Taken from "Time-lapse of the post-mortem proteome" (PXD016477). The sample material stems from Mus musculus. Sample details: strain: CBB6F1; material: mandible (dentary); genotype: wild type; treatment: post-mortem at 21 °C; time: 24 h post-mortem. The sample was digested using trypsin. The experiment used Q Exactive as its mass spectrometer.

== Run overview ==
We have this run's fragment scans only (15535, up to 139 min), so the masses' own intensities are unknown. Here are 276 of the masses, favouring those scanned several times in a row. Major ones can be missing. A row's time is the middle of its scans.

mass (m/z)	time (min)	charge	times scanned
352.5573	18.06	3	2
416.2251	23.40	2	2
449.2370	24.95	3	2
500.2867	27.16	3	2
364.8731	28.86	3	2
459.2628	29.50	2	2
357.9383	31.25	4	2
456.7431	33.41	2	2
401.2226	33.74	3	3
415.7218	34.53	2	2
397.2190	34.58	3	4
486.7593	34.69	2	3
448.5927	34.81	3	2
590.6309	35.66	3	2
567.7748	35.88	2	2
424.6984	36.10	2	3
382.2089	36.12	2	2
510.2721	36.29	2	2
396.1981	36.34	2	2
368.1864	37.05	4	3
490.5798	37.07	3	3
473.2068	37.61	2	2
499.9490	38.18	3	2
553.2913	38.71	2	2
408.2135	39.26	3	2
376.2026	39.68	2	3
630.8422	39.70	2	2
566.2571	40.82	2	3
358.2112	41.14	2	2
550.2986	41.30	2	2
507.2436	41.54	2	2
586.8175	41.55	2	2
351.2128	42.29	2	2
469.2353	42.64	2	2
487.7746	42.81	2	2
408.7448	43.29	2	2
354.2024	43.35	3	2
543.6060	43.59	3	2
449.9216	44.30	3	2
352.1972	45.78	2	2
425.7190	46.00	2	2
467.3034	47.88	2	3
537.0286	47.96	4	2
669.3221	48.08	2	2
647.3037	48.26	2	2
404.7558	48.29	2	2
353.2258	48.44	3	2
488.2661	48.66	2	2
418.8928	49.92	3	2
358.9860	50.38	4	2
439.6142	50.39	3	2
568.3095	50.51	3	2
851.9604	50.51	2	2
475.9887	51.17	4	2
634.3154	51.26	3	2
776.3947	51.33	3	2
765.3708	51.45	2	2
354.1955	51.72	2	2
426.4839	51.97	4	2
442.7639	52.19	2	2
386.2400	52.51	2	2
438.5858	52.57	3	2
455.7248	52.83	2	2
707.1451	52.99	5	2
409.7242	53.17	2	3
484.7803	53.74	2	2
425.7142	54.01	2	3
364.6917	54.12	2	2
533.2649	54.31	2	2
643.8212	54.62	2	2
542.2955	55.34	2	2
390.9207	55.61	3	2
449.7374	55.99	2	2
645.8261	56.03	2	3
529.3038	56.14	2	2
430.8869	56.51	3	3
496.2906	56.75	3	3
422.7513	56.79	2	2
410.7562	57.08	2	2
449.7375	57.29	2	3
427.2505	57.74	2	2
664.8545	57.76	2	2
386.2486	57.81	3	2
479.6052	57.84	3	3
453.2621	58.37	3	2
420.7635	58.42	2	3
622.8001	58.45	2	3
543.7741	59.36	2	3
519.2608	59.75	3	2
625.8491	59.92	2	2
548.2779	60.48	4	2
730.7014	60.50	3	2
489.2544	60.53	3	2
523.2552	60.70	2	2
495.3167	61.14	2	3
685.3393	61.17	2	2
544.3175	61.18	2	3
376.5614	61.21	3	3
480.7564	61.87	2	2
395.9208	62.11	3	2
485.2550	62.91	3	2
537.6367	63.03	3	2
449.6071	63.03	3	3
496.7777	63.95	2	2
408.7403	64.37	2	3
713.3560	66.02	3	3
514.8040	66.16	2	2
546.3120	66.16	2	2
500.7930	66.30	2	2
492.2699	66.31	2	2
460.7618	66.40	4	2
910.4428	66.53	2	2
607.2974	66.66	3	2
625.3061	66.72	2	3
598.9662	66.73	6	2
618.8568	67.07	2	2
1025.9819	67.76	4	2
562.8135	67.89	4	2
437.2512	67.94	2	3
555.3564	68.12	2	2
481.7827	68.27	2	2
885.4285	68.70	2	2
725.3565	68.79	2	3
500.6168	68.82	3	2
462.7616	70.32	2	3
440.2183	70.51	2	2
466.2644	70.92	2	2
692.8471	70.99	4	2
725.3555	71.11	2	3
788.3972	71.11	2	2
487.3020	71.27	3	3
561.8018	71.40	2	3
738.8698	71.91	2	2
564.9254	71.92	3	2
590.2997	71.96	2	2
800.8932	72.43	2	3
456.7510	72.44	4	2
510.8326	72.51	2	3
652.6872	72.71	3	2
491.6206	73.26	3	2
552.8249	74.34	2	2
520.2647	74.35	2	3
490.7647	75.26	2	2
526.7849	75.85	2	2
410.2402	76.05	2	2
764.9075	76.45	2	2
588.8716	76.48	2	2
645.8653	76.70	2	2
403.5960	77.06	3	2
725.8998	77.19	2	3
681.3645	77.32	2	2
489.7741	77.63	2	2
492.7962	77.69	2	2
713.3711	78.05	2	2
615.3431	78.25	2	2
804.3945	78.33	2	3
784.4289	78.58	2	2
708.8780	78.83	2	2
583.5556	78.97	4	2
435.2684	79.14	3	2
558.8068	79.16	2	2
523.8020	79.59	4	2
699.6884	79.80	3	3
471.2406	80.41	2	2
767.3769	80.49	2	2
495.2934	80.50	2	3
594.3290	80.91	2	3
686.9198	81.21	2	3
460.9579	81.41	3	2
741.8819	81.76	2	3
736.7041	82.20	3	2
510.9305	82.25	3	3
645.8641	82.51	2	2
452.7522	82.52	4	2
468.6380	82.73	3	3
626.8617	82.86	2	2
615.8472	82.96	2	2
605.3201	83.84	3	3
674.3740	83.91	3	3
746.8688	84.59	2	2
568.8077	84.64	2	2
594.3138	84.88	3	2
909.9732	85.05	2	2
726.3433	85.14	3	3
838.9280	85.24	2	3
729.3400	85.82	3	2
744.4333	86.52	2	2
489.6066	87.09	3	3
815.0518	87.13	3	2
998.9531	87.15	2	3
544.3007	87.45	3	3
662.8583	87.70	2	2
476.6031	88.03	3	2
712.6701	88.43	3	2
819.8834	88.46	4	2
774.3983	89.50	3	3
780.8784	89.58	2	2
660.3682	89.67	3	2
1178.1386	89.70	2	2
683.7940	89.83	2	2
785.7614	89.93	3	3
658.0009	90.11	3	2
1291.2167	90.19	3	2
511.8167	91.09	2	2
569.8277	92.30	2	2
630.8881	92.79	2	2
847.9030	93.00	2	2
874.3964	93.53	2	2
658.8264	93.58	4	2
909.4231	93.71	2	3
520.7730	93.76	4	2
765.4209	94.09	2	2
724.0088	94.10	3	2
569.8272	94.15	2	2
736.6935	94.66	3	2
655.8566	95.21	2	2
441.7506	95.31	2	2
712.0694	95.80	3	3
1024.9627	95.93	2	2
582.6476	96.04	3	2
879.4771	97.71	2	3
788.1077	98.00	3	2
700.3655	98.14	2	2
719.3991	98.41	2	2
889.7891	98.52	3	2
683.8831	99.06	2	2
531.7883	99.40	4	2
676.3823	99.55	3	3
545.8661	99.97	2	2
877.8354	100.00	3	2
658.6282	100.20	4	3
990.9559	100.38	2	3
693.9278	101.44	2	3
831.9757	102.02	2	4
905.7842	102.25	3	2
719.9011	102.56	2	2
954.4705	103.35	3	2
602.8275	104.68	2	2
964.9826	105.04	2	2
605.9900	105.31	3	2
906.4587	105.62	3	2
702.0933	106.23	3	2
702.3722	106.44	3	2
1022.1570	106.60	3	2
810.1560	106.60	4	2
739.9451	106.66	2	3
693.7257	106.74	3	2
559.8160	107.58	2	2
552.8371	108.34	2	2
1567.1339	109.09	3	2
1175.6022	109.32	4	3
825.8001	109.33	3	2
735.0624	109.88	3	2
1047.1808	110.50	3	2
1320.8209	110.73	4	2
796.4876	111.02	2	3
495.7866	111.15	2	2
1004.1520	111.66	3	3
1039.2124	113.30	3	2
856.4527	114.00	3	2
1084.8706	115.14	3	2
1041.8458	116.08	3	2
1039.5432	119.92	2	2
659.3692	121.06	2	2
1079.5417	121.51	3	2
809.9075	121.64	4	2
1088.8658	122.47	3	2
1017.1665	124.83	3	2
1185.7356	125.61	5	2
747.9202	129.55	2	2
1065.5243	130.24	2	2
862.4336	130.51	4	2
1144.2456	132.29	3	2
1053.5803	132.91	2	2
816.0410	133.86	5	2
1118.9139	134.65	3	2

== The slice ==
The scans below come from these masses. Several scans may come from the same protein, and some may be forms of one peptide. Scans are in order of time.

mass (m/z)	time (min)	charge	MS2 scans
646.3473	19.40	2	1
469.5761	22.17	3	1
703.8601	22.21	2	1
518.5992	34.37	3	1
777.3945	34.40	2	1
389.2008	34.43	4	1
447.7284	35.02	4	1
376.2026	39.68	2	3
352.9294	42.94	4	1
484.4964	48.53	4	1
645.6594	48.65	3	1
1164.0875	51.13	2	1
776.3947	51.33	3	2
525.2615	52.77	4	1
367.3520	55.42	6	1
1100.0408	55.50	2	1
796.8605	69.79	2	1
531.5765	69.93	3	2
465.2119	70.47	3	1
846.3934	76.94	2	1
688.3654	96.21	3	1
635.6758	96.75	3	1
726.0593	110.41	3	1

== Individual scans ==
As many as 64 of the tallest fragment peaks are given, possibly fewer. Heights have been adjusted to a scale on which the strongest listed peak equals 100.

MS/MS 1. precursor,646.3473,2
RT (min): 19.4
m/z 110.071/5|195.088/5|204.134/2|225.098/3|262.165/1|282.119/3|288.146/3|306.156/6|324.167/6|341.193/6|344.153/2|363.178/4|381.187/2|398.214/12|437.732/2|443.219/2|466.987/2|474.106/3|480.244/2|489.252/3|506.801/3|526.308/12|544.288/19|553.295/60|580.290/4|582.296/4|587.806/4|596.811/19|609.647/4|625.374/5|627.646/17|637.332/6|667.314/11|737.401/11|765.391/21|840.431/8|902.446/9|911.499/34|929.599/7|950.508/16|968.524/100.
Assignment: VSHGSAQVKGHGK (99%)
Source protein: Hemoglobin subunit alpha (Hba, P01942) (or a close relative)
Labelled peaks: 204.134 [y2 +GK] | 341.193 [y3 +H] | 398.214 [y4 +G] | 526.308 [y5 +K] | 625.374 [y6 +V] | 911.499 [y9 +SAQ] | 968.524 [y10 +G] | 553.295 [y11++ +H] | 596.811 [y12++ +S] | 324.167 [b3 +VSH] | 381.187 [b4 +G] | 667.314 [b7 +SAQ] | 950.508 [y10-H2O] | 544.288 [y11-H2O++] | 587.806 [y12-H2O++] | 306.156 [b3-H2O] | 363.178 [b4-H2O] | 195.088 [int HG] | 225.098 [int SH] | 282.119 [int SHG] | 344.153 [int GSAQ] | 110.071 [Imm-H]

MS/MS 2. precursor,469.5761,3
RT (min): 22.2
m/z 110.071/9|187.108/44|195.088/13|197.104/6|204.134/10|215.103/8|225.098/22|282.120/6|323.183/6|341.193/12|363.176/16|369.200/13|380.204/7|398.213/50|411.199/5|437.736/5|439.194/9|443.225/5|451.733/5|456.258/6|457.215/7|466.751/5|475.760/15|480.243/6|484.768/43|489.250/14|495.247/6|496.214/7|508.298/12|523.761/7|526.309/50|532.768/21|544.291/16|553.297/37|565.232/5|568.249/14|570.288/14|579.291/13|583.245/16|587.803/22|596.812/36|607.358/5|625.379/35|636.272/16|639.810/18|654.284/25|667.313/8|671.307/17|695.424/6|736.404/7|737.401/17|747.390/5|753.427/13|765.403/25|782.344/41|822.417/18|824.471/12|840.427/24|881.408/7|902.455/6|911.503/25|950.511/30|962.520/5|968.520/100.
Compared with scan 1, the neutral mass is about 115.03 Da heavier. Shared peaks include scan 1's y3, y4, y5, y6, y9, y10, y11++ and y12++. Moved by the same mass: scan 1's b3 to 439.194 (b4 here), b4 to 496.214 (b5 here), b7 to 782.344 (b8 here).
Assignment: DVSHGSAQVKGHGK (99%)
Source protein: Hemoglobin subunit alpha (Hba, P01942) (or a close relative)
Labelled peaks: 204.134 [y2 +GK] | 341.193 [y3 +H] | 398.213 [y4 +G] | 526.309 [y5 +K] | 625.379 [y6 +V] | 753.427 [y7 +Q] | 824.471 [y8 +A] | 911.503 [y9 +S] | 456.258 [y9++] | 968.520 [y10 +G] | 484.768 [y10++] | 553.297 [y11++ +H] | 369.200 [y11+++] | 596.812 [y12++ +S] | 215.103 [b2 +DV] | 439.194 [b4 +SH] | 496.214 [b5 +G] | 583.245 [b6 +S] | 654.284 [b7 +A] | 782.344 [b8 +Q] | 881.408 [b9 +V] | 323.183 [y3-H2O] | 380.204 [y4-H2O] | 736.404 [y7-NH3] | 950.511 [y10-H2O] | 475.760 [y10-H2O++] | 544.291 [y11-H2O++] | 587.803 [y12-H2O++] | 565.232 [b6-H2O] | 636.272 [b7-H2O] | 187.108 [a2] | 411.199 [a4] | 195.088 [int HG] | 197.104 [int SH-CO] | 225.098 [int SH] | 282.120 [int SHG] | 110.071 [Imm-H]

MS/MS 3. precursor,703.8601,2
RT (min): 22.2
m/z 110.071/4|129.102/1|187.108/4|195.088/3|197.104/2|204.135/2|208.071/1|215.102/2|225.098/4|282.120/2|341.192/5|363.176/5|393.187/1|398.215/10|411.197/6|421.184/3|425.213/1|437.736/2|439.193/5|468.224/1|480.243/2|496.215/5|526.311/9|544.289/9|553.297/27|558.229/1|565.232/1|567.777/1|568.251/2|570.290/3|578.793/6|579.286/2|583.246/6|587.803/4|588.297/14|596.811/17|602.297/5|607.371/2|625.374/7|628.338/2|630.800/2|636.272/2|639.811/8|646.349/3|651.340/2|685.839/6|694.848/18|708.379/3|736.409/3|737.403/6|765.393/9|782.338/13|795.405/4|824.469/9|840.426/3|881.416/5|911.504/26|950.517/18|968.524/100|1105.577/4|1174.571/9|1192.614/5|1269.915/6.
Same neutral mass as scan 2, in a different charge state and at about the same time. Shared peaks include scan 2's y4, y5, y6, y8, y9, y10, y11++ and y12++.
Assignment: DVSHGSAQVKGHGK (99%)
Source protein: Hemoglobin subunit alpha (Hba, P01942) (or a close relative)
Labelled peaks: 204.135 [y2 +GK] | 341.192 [y3 +H] | 398.215 [y4 +G] | 526.311 [y5 +K] | 625.374 [y6 +V] | 824.469 [y8 +AQ] | 911.504 [y9 +S] | 968.524 [y10 +G] | 1105.577 [y11 +H] | 553.297 [y11++] | 1192.614 [y12 +S] | 596.811 [y12++] | 646.349 [y13++ +V] | 215.102 [b2 +DV] | 439.193 [b4 +SH] | 496.215 [b5 +G] | 583.246 [b6 +S] | 782.338 [b8 +AQ] | 881.416 [b9 +V] | 602.297 [b12++ +KGH] | 630.800 [b13++ +G] | 129.102 [y1-H2O] | 736.409 [y7-NH3] | 950.517 [y10-H2O] | 544.289 [y11-H2O++] | 587.803 [y12-H2O++] | 588.297 [y12-NH3++] | 421.184 [b4-H2O] | 565.232 [b6-H2O] | 636.272 [b7-H2O] | 187.108 [a2] | 411.197 [a4] | 694.848 [precursor-H2O++] | 195.088 [int HG] | 197.104 [int SH-CO] | 225.098 [int SH] | 282.120 [int SHG] | 110.071 [Imm-H]

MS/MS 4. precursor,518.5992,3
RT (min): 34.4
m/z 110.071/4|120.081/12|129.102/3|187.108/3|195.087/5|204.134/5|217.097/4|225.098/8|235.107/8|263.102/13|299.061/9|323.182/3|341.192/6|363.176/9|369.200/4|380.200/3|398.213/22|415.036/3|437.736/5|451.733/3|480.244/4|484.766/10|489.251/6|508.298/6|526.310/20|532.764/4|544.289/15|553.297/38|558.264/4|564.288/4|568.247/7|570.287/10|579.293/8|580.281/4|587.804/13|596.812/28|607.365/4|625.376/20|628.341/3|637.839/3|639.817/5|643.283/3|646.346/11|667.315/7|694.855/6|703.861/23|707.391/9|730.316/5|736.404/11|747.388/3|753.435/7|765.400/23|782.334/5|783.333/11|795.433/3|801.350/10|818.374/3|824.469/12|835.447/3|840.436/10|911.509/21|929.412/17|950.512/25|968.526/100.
Compared with scan 2, this peptide measures about 147.07 Da heavier. Recurring here: that scan's y6, y7, y8, y9, y10, y10++, y11++ and y12++. Shifted by that mass: scan 2's b5 to 643.283 (b6 here), b6 to 730.316 (b7 here), b7 to 801.350 (b8 here), b8 to 929.412 (b9 here).
Assignment: FDVSHGSAQVKGHGK (99%)
Source protein: Hemoglobin subunit alpha (Hba, P01942) (or a close relative)
Labelled peaks: 204.134 [y2 +GK] | 341.192 [y3 +H] | 398.213 [y4 +G] | 526.310 [y5 +K] | 625.376 [y6 +V] | 753.435 [y7 +Q] | 824.469 [y8 +A] | 911.509 [y9 +S] | 968.526 [y10 +G] | 484.766 [y10++] | 553.297 [y11++ +H] | 596.812 [y12++ +S] | 646.346 [y13++ +V] | 703.861 [y14++ +D] | 263.102 [b2 +FD] | 643.283 [b6] | 730.316 [b7 +S] | 801.350 [b8 +A] | 929.412 [b9 +Q] | 129.102 [y1-H2O] | 187.108 [y2-NH3] | 323.182 [y3-H2O] | 736.404 [y7-NH3] | 950.512 [y10-H2O] | 544.289 [y11-H2O++] | 587.804 [y12-H2O++] | 694.855 [y14-H2O++] | 568.247 [b5-H2O] | 667.315 [b13-NH3++] | 235.107 [a2] | 195.087 [int HG] | 225.098 [int SH] | 110.071 [Imm-H] | 120.081 [Imm-F]

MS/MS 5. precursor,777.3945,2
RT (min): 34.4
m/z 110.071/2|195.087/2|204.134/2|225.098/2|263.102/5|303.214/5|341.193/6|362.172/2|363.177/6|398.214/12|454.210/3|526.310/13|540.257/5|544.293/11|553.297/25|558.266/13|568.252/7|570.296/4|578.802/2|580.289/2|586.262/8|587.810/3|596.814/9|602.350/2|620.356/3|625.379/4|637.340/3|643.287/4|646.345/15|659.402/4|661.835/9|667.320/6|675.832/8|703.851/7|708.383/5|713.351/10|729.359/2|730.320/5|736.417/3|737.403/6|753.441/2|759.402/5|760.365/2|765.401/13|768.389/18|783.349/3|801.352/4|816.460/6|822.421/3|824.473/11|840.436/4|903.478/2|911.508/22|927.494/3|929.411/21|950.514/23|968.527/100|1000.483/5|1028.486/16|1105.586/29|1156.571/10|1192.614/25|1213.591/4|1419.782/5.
The same neutral mass as scan 4, at another charge and at about the same time. The peaks in common include scan 4's y7, y8, y9, y10, y11++, y12++, y13++ and y14++.
Assignment: FDVSHGSAQVKGHGK (99%)
Source protein: Hemoglobin subunit alpha (Hba, P01942) (or a close relative)
Labelled peaks: 204.134 [y2 +GK] | 341.193 [y3 +H] | 398.214 [y4 +G] | 526.310 [y5 +K] | 625.379 [y6 +V] | 753.441 [y7 +Q] | 824.473 [y8 +A] | 911.508 [y9 +S] | 968.527 [y10 +G] | 1105.586 [y11 +H] | 553.297 [y11++] | 1192.614 [y12 +S] | 596.814 [y12++] | 646.345 [y13++ +V] | 703.851 [y14++ +D] | 263.102 [b2 +FD] | 362.172 [b3 +V] | 586.262 [b5 +SH] | 643.287 [b6 +G] | 730.320 [b7 +S] | 801.352 [b8 +A] | 929.411 [b9 +Q] | 1028.486 [b10 +V] | 1156.571 [b11 +K] | 1213.591 [b12 +G] | 675.832 [b13++ +H] | 736.417 [y7-NH3] | 950.514 [y10-H2O] | 544.293 [y11-H2O++] | 587.810 [y12-H2O++] | 637.340 [y13-H2O++] | 568.252 [b5-H2O] | 783.349 [b8-H2O] | 667.320 [b13-NH3++] | 558.266 [a5] | 1000.483 [a10] | 768.389 [precursor-H2O++] | 195.087 [int HG] | 225.098 [int SH] | 110.071 [Imm-H]

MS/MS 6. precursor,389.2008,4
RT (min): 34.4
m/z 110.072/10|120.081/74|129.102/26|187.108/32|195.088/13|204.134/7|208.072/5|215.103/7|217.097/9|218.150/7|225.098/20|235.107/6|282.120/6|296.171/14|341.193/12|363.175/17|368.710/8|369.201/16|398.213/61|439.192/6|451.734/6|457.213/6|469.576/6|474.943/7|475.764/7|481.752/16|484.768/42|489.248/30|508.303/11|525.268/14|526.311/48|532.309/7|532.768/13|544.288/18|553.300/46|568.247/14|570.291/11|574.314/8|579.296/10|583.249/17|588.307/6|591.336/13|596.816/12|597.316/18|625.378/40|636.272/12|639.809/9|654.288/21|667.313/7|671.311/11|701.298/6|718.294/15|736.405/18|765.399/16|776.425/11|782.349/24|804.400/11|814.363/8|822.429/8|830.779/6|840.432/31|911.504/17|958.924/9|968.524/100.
The same neutral mass as scan 5, at another charge and at about the same time. Recurring here: that scan's y3, y4, y5, y6, y9, y10, y11++ and y12++.
Assignment: FDVSHGSAQVKGHGK (99%)
Source protein: Hemoglobin subunit alpha (Hba, P01942) (or a close relative)
Labelled peaks: 204.134 [y2 +GK] | 341.193 [y3 +H] | 398.213 [y4 +G] | 526.311 [y5 +K] | 625.378 [y6 +V] | 911.504 [y9 +SAQ] | 968.524 [y10 +G] | 484.768 [y10++] | 553.300 [y11++ +H] | 369.201 [y11+++] | 596.816 [y12++ +S] | 469.576 [y14+++ +DV] | 129.102 [y1-H2O] | 187.108 [y2-NH3] | 736.405 [y7-NH3] | 368.710 [y7-NH3++] | 475.764 [y10-H2O++] | 544.288 [y11-H2O++] | 588.307 [y12-NH3++] | 568.247 [b5-H2O] | 667.313 [b13-NH3++] | 235.107 [a2] | 195.088 [int HG] | 215.103 [int DV] | 225.098 [int SH] | 282.120 [int SHG] | 439.192 [int DVSH] | 110.072 [Imm-H] | 120.081 [Imm-F]

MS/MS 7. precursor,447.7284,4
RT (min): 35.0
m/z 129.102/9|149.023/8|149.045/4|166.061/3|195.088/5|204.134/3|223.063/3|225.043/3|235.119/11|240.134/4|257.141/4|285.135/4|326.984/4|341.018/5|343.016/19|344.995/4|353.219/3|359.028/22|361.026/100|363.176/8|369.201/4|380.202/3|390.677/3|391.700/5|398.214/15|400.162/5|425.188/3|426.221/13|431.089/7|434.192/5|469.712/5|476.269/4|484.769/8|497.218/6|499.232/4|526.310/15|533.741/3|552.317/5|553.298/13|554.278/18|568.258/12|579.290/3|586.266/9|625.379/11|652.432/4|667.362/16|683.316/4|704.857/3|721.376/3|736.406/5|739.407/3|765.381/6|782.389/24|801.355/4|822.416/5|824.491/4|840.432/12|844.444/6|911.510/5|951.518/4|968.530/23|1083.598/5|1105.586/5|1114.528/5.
Compared with scan 4, the neutral mass is about 234.11 Da heavier. The peaks in common include scan 4's y2, y4, y5, y6, y9, y10, y10++ and y11++. Moved by the same mass: scan 4's b2 to 497.218 (b4 here).
Assignment: PHFDVSHGSAQVKGHGK (99%)
Source protein: Hemoglobin subunit alpha (Hba, P01942) (or a close relative)
Labelled peaks: 204.134 [y2 +GK] | 398.214 [y4 +GH] | 526.310 [y5 +K] | 625.379 [y6 +V] | 911.510 [y9 +SAQ] | 968.530 [y10 +G] | 484.769 [y10++] | 1105.586 [y11 +H] | 553.298 [y11++] | 369.201 [y11+++] | 235.119 [b2 +PH] | 497.218 [b4 +FD] | 683.316 [b6 +VS] | 129.102 [y1-H2O] | 380.202 [y4-H2O] | 736.406 [y7-NH3] | 400.162 [int HFD] | 499.232 [int HFDV]

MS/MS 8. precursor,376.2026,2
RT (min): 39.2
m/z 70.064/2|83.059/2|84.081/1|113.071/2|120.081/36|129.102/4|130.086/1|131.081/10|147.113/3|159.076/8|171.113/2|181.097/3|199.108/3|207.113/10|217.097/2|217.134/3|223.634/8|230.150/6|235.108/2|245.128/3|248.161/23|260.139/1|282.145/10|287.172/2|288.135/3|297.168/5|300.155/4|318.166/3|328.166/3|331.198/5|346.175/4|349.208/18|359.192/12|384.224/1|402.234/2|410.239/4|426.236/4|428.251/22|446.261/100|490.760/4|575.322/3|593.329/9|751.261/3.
Assignment: ASFPTTK (99%)
Source protein: Hemoglobin subunit alpha (Hba, P01942) (or a close relative)
Labelled peaks: 147.113 [y1 +K] | 248.161 [y2 +T] | 349.208 [y3 +T] | 446.261 [y4 +P] | 223.634 [y4++] | 593.329 [y5 +F] | 297.168 [y5++] | 159.076 [b2 +AS] | 129.102 [y1-H2O] | 130.086 [y1-NH3] | 230.150 [y2-H2O] | 331.198 [y3-H2O] | 428.251 [y4-H2O] | 575.322 [y5-H2O] | 288.135 [b3-H2O] | 131.081 [a2] | 171.113 [int PT-CO] | 181.097 [int PT-H2O] | 199.108 [int PT] | 207.113 [int SF-CO] | 217.097 [int SF-H2O] | 217.134 [int FP-CO] | 235.108 [int SF] | 245.128 [int FP] | 282.145 [int PTT-H2O] | 300.155 [int PTT] | 328.166 [int FPT-H2O] | 346.175 [int FPT] | 70.064 [Imm-P] | 84.081 [Imm-K-NH3] | 120.081 [Imm-F]

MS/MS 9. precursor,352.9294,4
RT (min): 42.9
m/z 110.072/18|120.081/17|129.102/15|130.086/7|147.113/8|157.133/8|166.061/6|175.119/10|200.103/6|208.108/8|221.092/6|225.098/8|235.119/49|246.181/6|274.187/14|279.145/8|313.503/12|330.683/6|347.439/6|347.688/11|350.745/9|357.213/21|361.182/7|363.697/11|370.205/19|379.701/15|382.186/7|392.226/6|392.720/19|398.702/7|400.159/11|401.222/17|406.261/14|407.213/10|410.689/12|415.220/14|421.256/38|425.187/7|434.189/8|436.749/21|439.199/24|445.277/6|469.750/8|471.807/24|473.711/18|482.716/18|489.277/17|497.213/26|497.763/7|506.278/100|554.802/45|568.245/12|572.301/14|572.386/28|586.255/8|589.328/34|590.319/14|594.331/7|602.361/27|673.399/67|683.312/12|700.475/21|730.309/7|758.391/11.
Compared with scan 7, this peptide measures about 379.20 Da lighter. The peaks in common include scan 7's b2, b4 and b6. Moved by the same mass, divided by the ion's charge: scan 7's y5 to 147.113 (y1 here), y6 to 246.181 (y2 here), y10 to 589.328 (y6 here), y11++ to 363.697 (y7++ here).
Assignment: PHFDVSHGSAQVK (99%)
Source protein: Hemoglobin subunit alpha (Hba, P01942) (or a close relative)
Labelled peaks: 147.113 [y1 +K] | 246.181 [y2 +V] | 445.277 [y4 +AQ] | 589.328 [y6 +GS] | 363.697 [y7++ +H] | 407.213 [y8++ +S] | 235.119 [b2 +PH] | 382.186 [b3 +F] | 497.213 [b4 +D] | 683.312 [b6 +VS] | 410.689 [b7++ +H] | 439.199 [b8++ +G] | 482.716 [b9++ +S] | 129.102 [y1-H2O] | 130.086 [y1-NH3] | 357.213 [y3-NH3] | 572.301 [y6-NH3] | 398.702 [y8-NH3++] | 473.711 [b9-H2O++] | 400.159 [int HFD] | 110.072 [Imm-H] | 120.081 [Imm-F]

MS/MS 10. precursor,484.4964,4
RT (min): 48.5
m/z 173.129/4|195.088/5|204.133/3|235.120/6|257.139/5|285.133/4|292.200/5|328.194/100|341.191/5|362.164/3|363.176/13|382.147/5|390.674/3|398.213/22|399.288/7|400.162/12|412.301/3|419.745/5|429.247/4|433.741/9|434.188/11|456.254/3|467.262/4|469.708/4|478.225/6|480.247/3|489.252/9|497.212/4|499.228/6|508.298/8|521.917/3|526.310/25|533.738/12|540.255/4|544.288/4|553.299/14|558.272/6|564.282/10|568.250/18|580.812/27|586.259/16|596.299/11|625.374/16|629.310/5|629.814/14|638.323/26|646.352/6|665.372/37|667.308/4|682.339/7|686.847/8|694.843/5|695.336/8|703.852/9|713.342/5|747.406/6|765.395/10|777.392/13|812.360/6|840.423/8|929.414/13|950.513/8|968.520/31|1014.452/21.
Relative to scan 7, the neutral mass is about 147.07 Da heavier. Shared peaks include scan 7's y2, y4, y5, y6, y10 and y11++.
Assignment: FPHFDVSHGSAQVKGHGK (99%)
Source protein: Hemoglobin subunit alpha (Hba, P01942) (or a close relative)
Labelled peaks: 204.133 [y2 +GK] | 341.191 [y3 +H] | 398.213 [y4 +G] | 526.310 [y5 +K] | 625.374 [y6 +V] | 456.254 [y9++ +SAQ] | 968.520 [y10 +G] | 553.299 [y11++ +H] | 703.852 [y14++ +DVS] | 777.392 [y15++ +F] | 564.282 [y16+++ +H] | 950.513 [y10-H2O] | 544.288 [y11-H2O++] | 694.843 [y14-H2O++] | 695.336 [y14-NH3++] | 363.176 [b6-H2O++] | 812.360 [b7-H2O] | 400.162 [int HFD] | 497.212 [int PHFD] | 499.228 [int HFDV]

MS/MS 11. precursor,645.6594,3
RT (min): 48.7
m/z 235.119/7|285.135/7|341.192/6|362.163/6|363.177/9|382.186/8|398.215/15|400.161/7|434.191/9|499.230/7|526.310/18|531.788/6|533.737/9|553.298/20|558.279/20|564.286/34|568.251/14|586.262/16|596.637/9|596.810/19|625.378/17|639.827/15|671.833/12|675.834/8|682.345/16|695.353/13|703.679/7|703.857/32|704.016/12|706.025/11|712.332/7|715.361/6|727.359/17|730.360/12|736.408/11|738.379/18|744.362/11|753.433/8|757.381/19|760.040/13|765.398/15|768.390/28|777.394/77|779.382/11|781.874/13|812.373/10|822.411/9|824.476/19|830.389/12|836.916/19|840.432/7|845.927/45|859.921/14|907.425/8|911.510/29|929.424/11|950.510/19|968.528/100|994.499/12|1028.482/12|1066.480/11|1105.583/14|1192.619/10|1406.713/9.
The same neutral mass as scan 10, at another charge and at about the same time. The peaks in common include scan 10's y4, y5, y6, y10, y11++, y14++, y15++ and y16+++.
Assignment: FPHFDVSHGSAQVKGHGK (99%)
Source protein: Hemoglobin subunit alpha (Hba, P01942) (or a close relative)
Labelled peaks: 341.192 [y3 +HGK] | 398.215 [y4 +G] | 526.310 [y5 +K] | 625.378 [y6 +V] | 753.433 [y7 +Q] | 824.476 [y8 +A] | 911.510 [y9 +S] | 968.528 [y10 +G] | 1105.583 [y11 +H] | 553.298 [y11++] | 1192.619 [y12 +S] | 596.810 [y12++] | 1406.713 [y14 +DV] | 703.857 [y14++] | 777.394 [y15++ +F] | 845.927 [y16++ +H] | 564.286 [y16+++] | 596.637 [y17+++ +P] | 382.186 [b3 +FPH] | 830.389 [b7] | 736.408 [y7-NH3] | 950.510 [y10-H2O] | 695.353 [y14-NH3++] | 768.390 [y15-H2O++] | 836.916 [y16-H2O++] | 363.177 [b6-H2O++] | 812.373 [b7-H2O] | 235.119 [int PH] | 285.135 [int HF] | 400.161 [int HFD] | 499.230 [int HFDV]

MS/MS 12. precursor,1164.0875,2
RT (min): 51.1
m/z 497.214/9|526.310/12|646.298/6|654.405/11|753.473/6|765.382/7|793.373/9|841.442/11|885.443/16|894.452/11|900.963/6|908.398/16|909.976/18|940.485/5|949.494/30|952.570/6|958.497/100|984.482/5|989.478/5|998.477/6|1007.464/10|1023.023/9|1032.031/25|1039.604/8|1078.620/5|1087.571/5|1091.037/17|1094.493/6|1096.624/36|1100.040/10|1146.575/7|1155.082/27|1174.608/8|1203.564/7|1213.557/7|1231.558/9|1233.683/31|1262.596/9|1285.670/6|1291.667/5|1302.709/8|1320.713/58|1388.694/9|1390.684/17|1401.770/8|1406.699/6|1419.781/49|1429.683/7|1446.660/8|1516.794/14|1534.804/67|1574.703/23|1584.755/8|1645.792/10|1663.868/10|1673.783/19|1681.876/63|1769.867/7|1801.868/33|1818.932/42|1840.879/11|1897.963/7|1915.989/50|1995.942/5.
Assignment: TYFPHFDVSHGSAQVKGHGKK (99%)
Source protein: Hemoglobin subunit alpha (Hba, P01942) (or a close relative)
Labelled peaks: 526.310 [y5] | 654.405 [y6 +K] | 753.473 [y7 +V] | 952.570 [y9 +AQ] | 1039.604 [y10 +S] | 1096.624 [y11 +G] | 1233.683 [y12 +H] | 1320.713 [y13 +S] | 1419.781 [y14 +V] | 1534.804 [y15 +D] | 1681.876 [y16 +F] | 841.442 [y16++] | 1818.932 [y17 +H] | 909.976 [y17++] | 1915.989 [y18 +P] | 958.497 [y18++] | 1032.031 [y19++ +F] | 646.298 [b5] | 793.373 [b6 +F] | 908.398 [b7 +D] | 1007.464 [b8 +V] | 1094.493 [b9 +S] | 1231.558 [b10 +H] | 1574.703 [b14] | 1673.783 [b15 +V] | 1801.868 [b16 +K] | 1995.942 [b18 +GH] | 998.477 [b18++] | 1091.037 [b20++ +GK] | 1078.620 [y11-H2O] | 1302.709 [y13-H2O] | 1401.770 [y14-H2O] | 1516.794 [y15-H2O] | 1663.868 [y16-H2O] | 900.963 [y17-H2O++] | 1897.963 [y18-H2O] | 949.494 [y18-H2O++] | 1023.023 [y19-H2O++] | 1840.879 [b17-H2O] | 989.478 [b18-H2O++] | 1203.564 [a10] | 1155.082 [precursor-H2O++] | 497.214 [int PHFD]

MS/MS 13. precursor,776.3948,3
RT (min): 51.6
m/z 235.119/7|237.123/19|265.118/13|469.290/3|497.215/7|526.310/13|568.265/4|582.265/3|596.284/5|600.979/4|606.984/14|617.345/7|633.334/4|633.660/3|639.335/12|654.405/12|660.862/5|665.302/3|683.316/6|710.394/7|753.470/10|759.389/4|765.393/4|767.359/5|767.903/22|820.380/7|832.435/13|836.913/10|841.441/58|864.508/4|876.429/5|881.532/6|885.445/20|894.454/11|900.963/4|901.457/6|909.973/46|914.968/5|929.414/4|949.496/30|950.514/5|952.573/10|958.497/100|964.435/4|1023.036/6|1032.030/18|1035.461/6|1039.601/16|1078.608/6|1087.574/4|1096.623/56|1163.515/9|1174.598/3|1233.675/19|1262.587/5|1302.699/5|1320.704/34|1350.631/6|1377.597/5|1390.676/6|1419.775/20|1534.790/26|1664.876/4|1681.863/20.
Same neutral mass as scan 12, in a different charge state and at about the same time. The peaks in common include scan 12's y12, y13, y14, y16, y16++, y17++, y18++ and y19++.
Assignment: TYFPHFDVSHGSAQVKGHGKK (99%)
Source protein: Hemoglobin subunit alpha (Hba, P01942) (or a close relative)
Labelled peaks: 469.290 [y4] | 526.310 [y5 +G] | 654.405 [y6 +K] | 753.470 [y7 +V] | 881.532 [y8 +Q] | 952.573 [y9 +A] | 1039.601 [y10 +S] | 1096.623 [y11 +G] | 1233.675 [y12 +H] | 617.345 [y12++] | 1320.704 [y13 +S] | 660.862 [y13++] | 1419.775 [y14 +V] | 710.394 [y14++] | 767.903 [y15++ +D] | 1681.863 [y16 +F] | 841.441 [y16++] | 909.973 [y17++ +H] | 958.497 [y18++ +P] | 639.335 [y18+++] | 1032.030 [y19++ +F] | 265.118 [b2 +TY] | 864.508 [y8-NH3] | 1078.608 [y11-H2O] | 1302.699 [y13-H2O] | 759.389 [y15-NH3++] | 832.435 [y16-H2O++] | 900.963 [y17-H2O++] | 901.457 [y17-NH3++] | 949.496 [y18-H2O++] | 1023.036 [y19-H2O++] | 237.123 [a2] | 235.119 [int PH] | 497.215 [int PHFD] | 596.284 [int PHFDV] | 683.316 [int PHFDVS]

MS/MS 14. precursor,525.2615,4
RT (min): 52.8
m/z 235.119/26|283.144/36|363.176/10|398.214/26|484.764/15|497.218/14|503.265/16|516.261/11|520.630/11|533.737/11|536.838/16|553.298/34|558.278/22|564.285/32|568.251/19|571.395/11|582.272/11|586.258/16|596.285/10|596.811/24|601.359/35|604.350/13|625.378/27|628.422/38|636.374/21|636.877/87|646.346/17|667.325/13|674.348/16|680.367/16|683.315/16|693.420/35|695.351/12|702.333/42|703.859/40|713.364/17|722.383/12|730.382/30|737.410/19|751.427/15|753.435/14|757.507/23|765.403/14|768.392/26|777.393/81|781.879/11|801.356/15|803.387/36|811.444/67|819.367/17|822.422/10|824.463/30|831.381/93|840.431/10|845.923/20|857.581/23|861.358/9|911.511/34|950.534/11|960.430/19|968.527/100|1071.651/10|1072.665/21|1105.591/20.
Against scan 10, this peptide measures about 163.06 Da heavier. The peaks in common include scan 10's y4, y6, y10, y11++, y14++, y15++ and y16+++.
Assignment: YFPHFDVSHGSAQVKGHGK (99%)
Source protein: Hemoglobin subunit alpha (Hba, P01942) (or a close relative)
Labelled peaks: 398.214 [y4] | 625.378 [y6 +VK] | 753.435 [y7 +Q] | 911.511 [y9 +SA] | 968.527 [y10 +G] | 484.764 [y10++] | 1105.591 [y11 +H] | 553.298 [y11++] | 596.811 [y12++ +S] | 646.346 [y13++ +V] | 703.859 [y14++ +D] | 777.393 [y15++ +F] | 845.923 [y16++ +H] | 564.285 [y16+++] | 695.351 [y14-NH3++] | 768.392 [y15-H2O++] | 283.144 [a2] | 596.285 [int PHFDV] | 683.315 [int PHFDVS]

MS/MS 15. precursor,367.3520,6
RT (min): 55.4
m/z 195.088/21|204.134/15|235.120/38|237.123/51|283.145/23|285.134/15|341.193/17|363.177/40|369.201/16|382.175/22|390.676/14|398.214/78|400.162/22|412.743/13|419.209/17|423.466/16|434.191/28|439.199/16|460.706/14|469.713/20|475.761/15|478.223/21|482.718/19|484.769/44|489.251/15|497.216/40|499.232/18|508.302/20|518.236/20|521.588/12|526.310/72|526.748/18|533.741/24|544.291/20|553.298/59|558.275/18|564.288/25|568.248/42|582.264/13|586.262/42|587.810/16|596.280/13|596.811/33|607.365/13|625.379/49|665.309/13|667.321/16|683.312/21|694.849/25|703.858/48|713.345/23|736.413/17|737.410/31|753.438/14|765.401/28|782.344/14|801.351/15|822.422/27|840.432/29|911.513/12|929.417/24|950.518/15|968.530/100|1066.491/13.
Against scan 14, this peptide measures about 101.05 Da heavier. The peaks in common include that scan's y7, y9, y10, y10++, y11++, y12++, y14++ and y16+++.
Assignment: TYFPHFDVSHGSAQVKGHGK (99%)
Source protein: Hemoglobin subunit alpha (Hba, P01942) (or a close relative)
Labelled peaks: 204.134 [y2 +GK] | 341.193 [y3 +H] | 398.214 [y4 +G] | 526.310 [y5 +K] | 625.379 [y6 +V] | 753.438 [y7 +Q] | 412.743 [y8++ +A] | 911.513 [y9 +S] | 968.530 [y10 +G] | 484.769 [y10++] | 553.298 [y11++ +H] | 369.201 [y11+++] | 596.811 [y12++ +S] | 703.858 [y14++ +DV] | 564.288 [y16+++ +HF] | 736.413 [y7-NH3] | 950.518 [y10-H2O] | 475.761 [y10-H2O++] | 544.291 [y11-H2O++] | 587.810 [y12-H2O++] | 694.849 [y14-H2O++] | 237.123 [a2] | 195.088 [int HG] | 235.120 [int PH] | 285.134 [int HF] | 400.162 [int HFD] | 497.216 [int PHFD] | 499.232 [int HFDV] | 596.280 [int PHFDV] | 683.312 [int PHFDVS]

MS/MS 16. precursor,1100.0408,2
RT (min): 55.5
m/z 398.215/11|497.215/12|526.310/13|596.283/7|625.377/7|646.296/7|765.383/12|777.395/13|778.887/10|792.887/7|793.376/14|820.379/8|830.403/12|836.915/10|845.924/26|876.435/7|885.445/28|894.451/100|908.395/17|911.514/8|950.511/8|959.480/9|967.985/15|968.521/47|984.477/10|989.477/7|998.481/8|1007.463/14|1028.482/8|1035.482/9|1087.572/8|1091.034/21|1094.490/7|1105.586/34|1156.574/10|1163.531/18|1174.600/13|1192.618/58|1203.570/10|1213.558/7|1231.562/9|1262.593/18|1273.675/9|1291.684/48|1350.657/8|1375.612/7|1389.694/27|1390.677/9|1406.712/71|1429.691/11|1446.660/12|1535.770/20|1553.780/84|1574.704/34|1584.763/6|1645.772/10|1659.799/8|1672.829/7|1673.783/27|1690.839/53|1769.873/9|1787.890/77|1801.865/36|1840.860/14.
Same neutral mass as scan 15, in a different charge state and at about the same time. The peaks in common include scan 15's y4, y5, y6, y9 and y10.
Assignment: TYFPHFDVSHGSAQVKGHGK (99%)
Source protein: Hemoglobin subunit alpha (Hba, P01942) (or a close relative)
Labelled peaks: 398.215 [y4] | 526.310 [y5 +K] | 625.377 [y6 +V] | 911.514 [y9 +SAQ] | 968.521 [y10 +G] | 1105.586 [y11 +H] | 1192.618 [y12 +S] | 1291.684 [y13 +V] | 1406.712 [y14 +D] | 1553.780 [y15 +F] | 777.395 [y15++] | 1690.839 [y16 +H] | 845.924 [y16++] | 1787.890 [y17 +P] | 894.451 [y17++] | 967.985 [y18++ +F] | 646.296 [b5] | 908.395 [b7 +FD] | 1007.463 [b8 +V] | 1094.490 [b9 +S] | 1231.562 [b10 +H] | 1375.612 [b12 +GS] | 1574.704 [b14 +AQ] | 1673.783 [b15 +V] | 1801.865 [b16 +K] | 998.481 [b18++ +GH] | 950.511 [y10-H2O] | 1087.572 [y11-H2O] | 1174.600 [y12-H2O] | 1273.675 [y13-H2O] | 1389.694 [y14-NH3] | 1535.770 [y15-H2O] | 1672.829 [y16-H2O] | 836.915 [y16-H2O++] | 1769.873 [y17-H2O] | 885.445 [y17-H2O++] | 959.480 [y18-NH3++] | 989.477 [b18-H2O++] | 1645.772 [a15] | 1091.034 [precursor-H2O++] | 497.215 [int PHFD] | 596.283 [int PHFDV]

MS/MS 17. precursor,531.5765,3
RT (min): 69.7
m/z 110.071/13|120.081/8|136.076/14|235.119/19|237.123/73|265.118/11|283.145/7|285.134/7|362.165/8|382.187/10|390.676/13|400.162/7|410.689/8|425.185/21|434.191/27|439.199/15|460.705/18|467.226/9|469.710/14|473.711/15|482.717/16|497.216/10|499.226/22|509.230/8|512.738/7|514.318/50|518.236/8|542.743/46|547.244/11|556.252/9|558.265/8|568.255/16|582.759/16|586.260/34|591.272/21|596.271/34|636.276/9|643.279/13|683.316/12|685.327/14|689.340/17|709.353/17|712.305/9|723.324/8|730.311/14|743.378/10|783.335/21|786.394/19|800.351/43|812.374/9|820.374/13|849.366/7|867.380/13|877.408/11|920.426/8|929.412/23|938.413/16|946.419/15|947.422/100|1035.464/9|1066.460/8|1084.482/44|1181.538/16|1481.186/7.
Relative to scan 16, the neutral mass is about 606.36 Da lighter. Moved by the same mass: that scan's y10 to 362.165 (y4 here), y11 to 499.226 (y5 here), y12 to 586.260 (y6 here), y13 to 685.327 (y7 here), y14 to 800.351 (y8 here).
Assignment: TYFPHFDVSHGSAQ (99%)
Source protein: Hemoglobin subunit alpha (Hba, P01942) (or a close relative)
Labelled peaks: 362.165 [y4] | 499.226 [y5 +H] | 586.260 [y6 +S] | 685.327 [y7 +V] | 800.351 [y8 +D] | 947.422 [y9 +F] | 1084.482 [y10 +H] | 542.743 [y10++] | 1181.538 [y11 +P] | 591.272 [y11++] | 265.118 [b2 +TY] | 568.255 [y6-H2O] | 783.335 [y8-NH3] | 929.412 [y9-H2O] | 1066.460 [y10-H2O] | 582.759 [y11-NH3++] | 237.123 [a2] | 235.119 [int PH] | 285.134 [int HF] | 382.187 [int FPH] | 400.162 [int HFD] | 497.216 [int PHFD] | 683.316 [int PHFDVS] | 110.071 [Imm-H] | 120.081 [Imm-F] | 136.076 [Imm-Y]

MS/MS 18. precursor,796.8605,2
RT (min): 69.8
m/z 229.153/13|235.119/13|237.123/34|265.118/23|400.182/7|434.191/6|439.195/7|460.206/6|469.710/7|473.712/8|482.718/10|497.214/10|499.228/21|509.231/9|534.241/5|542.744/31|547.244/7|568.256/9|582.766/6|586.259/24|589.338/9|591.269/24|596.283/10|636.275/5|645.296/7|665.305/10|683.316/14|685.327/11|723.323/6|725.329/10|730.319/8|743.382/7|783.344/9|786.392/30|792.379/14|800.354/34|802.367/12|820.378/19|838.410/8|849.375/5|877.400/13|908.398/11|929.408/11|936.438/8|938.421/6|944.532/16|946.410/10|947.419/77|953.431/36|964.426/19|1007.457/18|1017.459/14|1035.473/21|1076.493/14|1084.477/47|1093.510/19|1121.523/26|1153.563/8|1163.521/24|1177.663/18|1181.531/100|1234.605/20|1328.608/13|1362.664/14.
The same neutral mass as scan 17, in a different charge state and at about the same time. Shared peaks include that scan's y6, y7, y8, y9, y10, y10++, y11 and y11++.
Assignment: TYFPHFDVSHGSAQ (99%)
Source protein: Hemoglobin subunit alpha (Hba, P01942) (or a close relative)
Labelled peaks: 499.228 [y5] | 586.259 [y6 +S] | 685.327 [y7 +V] | 800.354 [y8 +D] | 947.419 [y9 +F] | 1084.477 [y10 +H] | 542.744 [y10++] | 1181.531 [y11 +P] | 591.269 [y11++] | 1328.608 [y12 +F] | 265.118 [b2 +TY] | 509.231 [b4 +FP] | 908.398 [b7 +HFD] | 1007.457 [b8 +V] | 568.256 [y6-H2O] | 929.408 [y9-H2O] | 1163.521 [y11-H2O] | 582.766 [y11-NH3++] | 1076.493 [b9-H2O] | 237.123 [a2] | 235.119 [int PH] | 439.195 [int DVSH] | 497.214 [int PHFD] | 596.283 [int PHFDV] | 683.316 [int PHFDVS]

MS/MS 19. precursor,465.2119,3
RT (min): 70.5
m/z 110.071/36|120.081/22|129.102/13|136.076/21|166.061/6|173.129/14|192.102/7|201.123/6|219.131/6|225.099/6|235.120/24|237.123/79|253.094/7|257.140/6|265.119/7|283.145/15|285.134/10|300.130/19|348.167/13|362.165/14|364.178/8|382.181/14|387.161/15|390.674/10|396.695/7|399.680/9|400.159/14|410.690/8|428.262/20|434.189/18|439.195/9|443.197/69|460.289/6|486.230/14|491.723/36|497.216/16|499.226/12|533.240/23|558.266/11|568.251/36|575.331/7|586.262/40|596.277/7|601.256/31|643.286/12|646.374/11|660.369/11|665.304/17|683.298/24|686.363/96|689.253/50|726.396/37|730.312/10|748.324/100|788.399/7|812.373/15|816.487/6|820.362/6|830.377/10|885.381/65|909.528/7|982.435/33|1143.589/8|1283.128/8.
Relative to scan 18, this peptide measures about 199.09 Da lighter. Shared peaks include that scan's b2. Moved by the same mass: that scan's y5 to 300.130 (y3 here), y6 to 387.161 (y4 here), y7 to 486.230 (y5 here), y8 to 601.256 (y6 here), y9 to 748.324 (y7 here).
Assignment: TYFPHFDVSHGS (99%)
Source protein: Hemoglobin subunit alpha (Hba, P01942) (or a close relative)
Labelled peaks: 300.130 [y3 +HGS] | 387.161 [y4 +S] | 486.230 [y5 +V] | 601.256 [y6 +D] | 748.324 [y7 +F] | 885.381 [y8 +H] | 443.197 [y8++] | 982.435 [y9 +P] | 491.723 [y9++] | 265.119 [b2 +TY] | 730.312 [y7-H2O] | 434.189 [y8-H2O++] | 237.123 [a2] | 225.099 [int SH] | 235.120 [int PH] | 257.140 [int HF-CO] | 285.134 [int HF] | 400.159 [int HFD] | 439.195 [int DVSH] | 497.216 [int PHFD] | 499.226 [int HFDV] | 596.277 [int PHFDV] | 110.071 [Imm-H] | 120.081 [Imm-F] | 136.076 [Imm-Y]

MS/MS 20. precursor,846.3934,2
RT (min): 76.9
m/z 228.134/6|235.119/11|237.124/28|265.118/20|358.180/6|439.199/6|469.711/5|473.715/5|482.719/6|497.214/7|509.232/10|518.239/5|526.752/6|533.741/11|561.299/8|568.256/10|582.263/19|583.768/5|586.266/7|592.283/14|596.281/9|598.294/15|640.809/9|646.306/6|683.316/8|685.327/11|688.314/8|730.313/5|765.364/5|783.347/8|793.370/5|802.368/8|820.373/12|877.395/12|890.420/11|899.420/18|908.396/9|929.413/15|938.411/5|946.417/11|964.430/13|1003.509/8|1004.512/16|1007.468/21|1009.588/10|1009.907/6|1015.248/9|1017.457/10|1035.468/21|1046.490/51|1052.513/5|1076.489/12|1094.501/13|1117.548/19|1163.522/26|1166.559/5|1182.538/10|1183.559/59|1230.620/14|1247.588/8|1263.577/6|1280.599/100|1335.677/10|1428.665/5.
Against scan 17, the neutral mass is about 99.06 Da heavier. The peaks in common include that scan's b2. Moved by the same mass: that scan's y5 to 598.294 (y6 here), y6 to 685.327 (y7 here), y8 to 899.420 (y9 here), y9 to 1046.490 (y10 here), y10 to 1183.559 (y11 here).
Assignment: TYFPHFDVSHGSAQV (99%)
Source protein: Hemoglobin subunit alpha (Hba, P01942) (or a close relative)
Labelled peaks: 598.294 [y6] | 685.327 [y7 +S] | 899.420 [y9 +DV] | 1046.490 [y10 +F] | 1183.559 [y11 +H] | 592.283 [y11++] | 1280.599 [y12 +P] | 640.809 [y12++] | 265.118 [b2 +TY] | 509.232 [b4 +FP] | 646.306 [b5 +H] | 793.370 [b6 +F] | 908.396 [b7 +D] | 1007.468 [b8 +V] | 1094.501 [b9 +S] | 688.314 [b12++ +HGS] | 228.134 [y2-H2O] | 583.768 [y11-NH3++] | 1263.577 [y12-NH3] | 1076.489 [b9-H2O] | 237.124 [a2] | 235.119 [int PH] | 497.214 [int PHFD] | 596.281 [int PHFDV] | 683.316 [int PHFDVS]

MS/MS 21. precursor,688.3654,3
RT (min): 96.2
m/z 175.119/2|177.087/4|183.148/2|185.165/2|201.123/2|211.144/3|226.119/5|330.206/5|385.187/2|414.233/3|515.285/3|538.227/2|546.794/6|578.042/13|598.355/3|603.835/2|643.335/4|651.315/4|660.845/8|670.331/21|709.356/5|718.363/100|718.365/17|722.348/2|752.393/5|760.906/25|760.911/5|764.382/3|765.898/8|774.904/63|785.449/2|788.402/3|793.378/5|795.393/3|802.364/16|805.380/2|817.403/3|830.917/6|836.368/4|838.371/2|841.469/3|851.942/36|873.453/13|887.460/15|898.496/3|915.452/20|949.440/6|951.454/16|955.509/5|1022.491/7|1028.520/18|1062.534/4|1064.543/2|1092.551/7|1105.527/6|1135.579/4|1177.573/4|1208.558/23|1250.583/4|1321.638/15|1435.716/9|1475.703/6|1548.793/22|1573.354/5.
Assignment: KVADALASAAGHLDDLPGALSA (99%)
Source protein: Hemoglobin subunit alpha (Hba, P01942) (or a close relative)
Labelled peaks: 177.087 [y2 +SA] | 515.285 [y6] | 414.233 [b4] | 598.355 [b6 +AL] | 898.496 [b10] | 955.509 [b11 +G] | 546.794 [b12++ +H] | 660.845 [b14++ +LD] | 1435.716 [b15 +D] | 718.363 [b15++] | 1548.793 [b16 +L] | 774.904 [b16++] | 851.942 [b18++ +PG] | 887.460 [b19++ +A] | 211.144 [b2-NH3] | 709.356 [b15-H2O++] | 765.898 [b16-H2O++] | 201.123 [int LS] | 226.119 [int PGA]

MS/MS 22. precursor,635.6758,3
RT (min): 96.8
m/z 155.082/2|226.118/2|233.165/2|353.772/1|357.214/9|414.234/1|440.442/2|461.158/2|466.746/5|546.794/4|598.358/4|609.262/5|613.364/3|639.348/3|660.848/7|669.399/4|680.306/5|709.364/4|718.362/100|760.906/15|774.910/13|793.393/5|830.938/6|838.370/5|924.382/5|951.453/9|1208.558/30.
Against scan 21, the neutral mass is about 158.07 Da lighter. The peaks in common include that scan's b4, b6, b12++, b14++, b15++ and b16++. Shifted by that mass: scan 21's y6 to 357.214 (y4 here).
Assignment: KVADALASAAGHLDDLPGAL (90%)
Source protein: Hemoglobin subunit alpha (Hba, P01942) (or a close relative)
Labelled peaks: 357.214 [y4] | 414.234 [b4] | 598.358 [b6 +AL] | 669.399 [b7 +A] | 546.794 [b12++] | 660.848 [b14++ +LD] | 718.362 [b15++ +D] | 774.910 [b16++ +L] | 466.746 [y9-H2O++] | 709.364 [b15-H2O++] | 155.082 [int PG] | 226.118 [int PGA]

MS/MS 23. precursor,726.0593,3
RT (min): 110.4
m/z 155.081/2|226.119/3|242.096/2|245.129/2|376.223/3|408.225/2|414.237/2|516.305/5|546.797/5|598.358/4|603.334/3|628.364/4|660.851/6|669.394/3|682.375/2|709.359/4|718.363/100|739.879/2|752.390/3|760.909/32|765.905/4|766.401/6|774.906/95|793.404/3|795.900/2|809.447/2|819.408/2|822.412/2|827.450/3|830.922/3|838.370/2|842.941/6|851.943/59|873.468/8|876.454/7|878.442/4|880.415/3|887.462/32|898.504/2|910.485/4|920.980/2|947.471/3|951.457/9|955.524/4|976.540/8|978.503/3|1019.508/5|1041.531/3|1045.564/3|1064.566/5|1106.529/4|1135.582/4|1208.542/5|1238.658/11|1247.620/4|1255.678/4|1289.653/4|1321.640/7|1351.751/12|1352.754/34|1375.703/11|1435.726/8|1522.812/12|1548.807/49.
Compared with scan 21, the neutral mass is about 113.08 Da heavier. Shared peaks include that scan's b12++, b14++, b15, b15++, b16, b16++, b18++ and b19++. Moved by the same mass: scan 21's y6 to 628.364 (y7 here).
Assignment: KVADALASAAGHLDDLPGALSAL (99%)
Source protein: Hemoglobin subunit alpha (Hba, P01942) (or a close relative)
Labelled peaks: 628.364 [y7] | 414.237 [b4] | 598.358 [b6 +AL] | 669.394 [b7 +A] | 898.504 [b10 +SAA] | 955.524 [b11 +G] | 546.797 [b12++ +H] | 603.334 [b13++ +L] | 660.851 [b14++ +D] | 1435.726 [b15 +D] | 718.363 [b15++] | 1548.807 [b16 +L] | 774.906 [b16++] | 851.943 [b18++ +PG] | 887.462 [b19++ +A] | 809.447 [b9-H2O] | 709.359 [b15-H2O++] | 765.905 [b16-H2O++] | 766.401 [b16-NH3++] | 842.941 [b18-H2O++] | 155.081 [int PG] | 226.119 [int PGA]

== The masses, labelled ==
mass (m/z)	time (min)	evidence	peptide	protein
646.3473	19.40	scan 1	VSHGSAQVKGHGK	Hba (or a close relative)
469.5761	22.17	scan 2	DVSHGSAQVKGHGK	Hba (or a close relative)
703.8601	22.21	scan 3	DVSHGSAQVKGHGK	Hba (or a close relative)
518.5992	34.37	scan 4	FDVSHGSAQVKGHGK	Hba (or a close relative)
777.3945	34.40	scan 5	FDVSHGSAQVKGHGK	Hba (or a close relative)
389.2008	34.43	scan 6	FDVSHGSAQVKGHGK	Hba (or a close relative)
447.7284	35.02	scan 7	PHFDVSHGSAQVKGHGK	Hba (or a close relative)
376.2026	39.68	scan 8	ASFPTTK	Hba (or a close relative)
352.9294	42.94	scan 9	PHFDVSHGSAQVK	Hba (or a close relative)
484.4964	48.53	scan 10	FPHFDVSHGSAQVKGHGK	Hba (or a close relative)
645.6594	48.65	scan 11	FPHFDVSHGSAQVKGHGK	Hba (or a close relative)
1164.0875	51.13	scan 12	TYFPHFDVSHGSAQVKGHGKK	Hba (or a close relative)
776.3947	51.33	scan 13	TYFPHFDVSHGSAQVKGHGKK	Hba (or a close relative)
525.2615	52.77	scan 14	YFPHFDVSHGSAQVKGHGK	Hba (or a close relative)
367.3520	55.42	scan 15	TYFPHFDVSHGSAQVKGHGK	Hba (or a close relative)
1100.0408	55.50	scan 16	TYFPHFDVSHGSAQVKGHGK	Hba (or a close relative)
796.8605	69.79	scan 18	TYFPHFDVSHGSAQ	Hba (or a close relative)
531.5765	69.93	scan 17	TYFPHFDVSHGSAQ	Hba (or a close relative)
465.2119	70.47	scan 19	TYFPHFDVSHGS	Hba (or a close relative)
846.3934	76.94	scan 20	TYFPHFDVSHGSAQV	Hba (or a close relative)
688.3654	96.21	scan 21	KVADALASAAGHLDDLPGALSA	Hba (or a close relative)
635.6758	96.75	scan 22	KVADALASAAGHLDDLPGAL	Hba (or a close relative)
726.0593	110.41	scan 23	KVADALASAAGHLDDLPGALSAL	Hba (or a close relative)

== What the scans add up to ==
- Scans 1, 2, 3, 4, 5, 6, 7, 8, 9, 10, 11, 12, 13, 14, 15, 16, 17, 18, 19, 20, 21, 22 and 23: 16 peptides of Hemoglobin subunit alpha (Hba, P01942). These scans cover residues 35-84 of its 142 residues.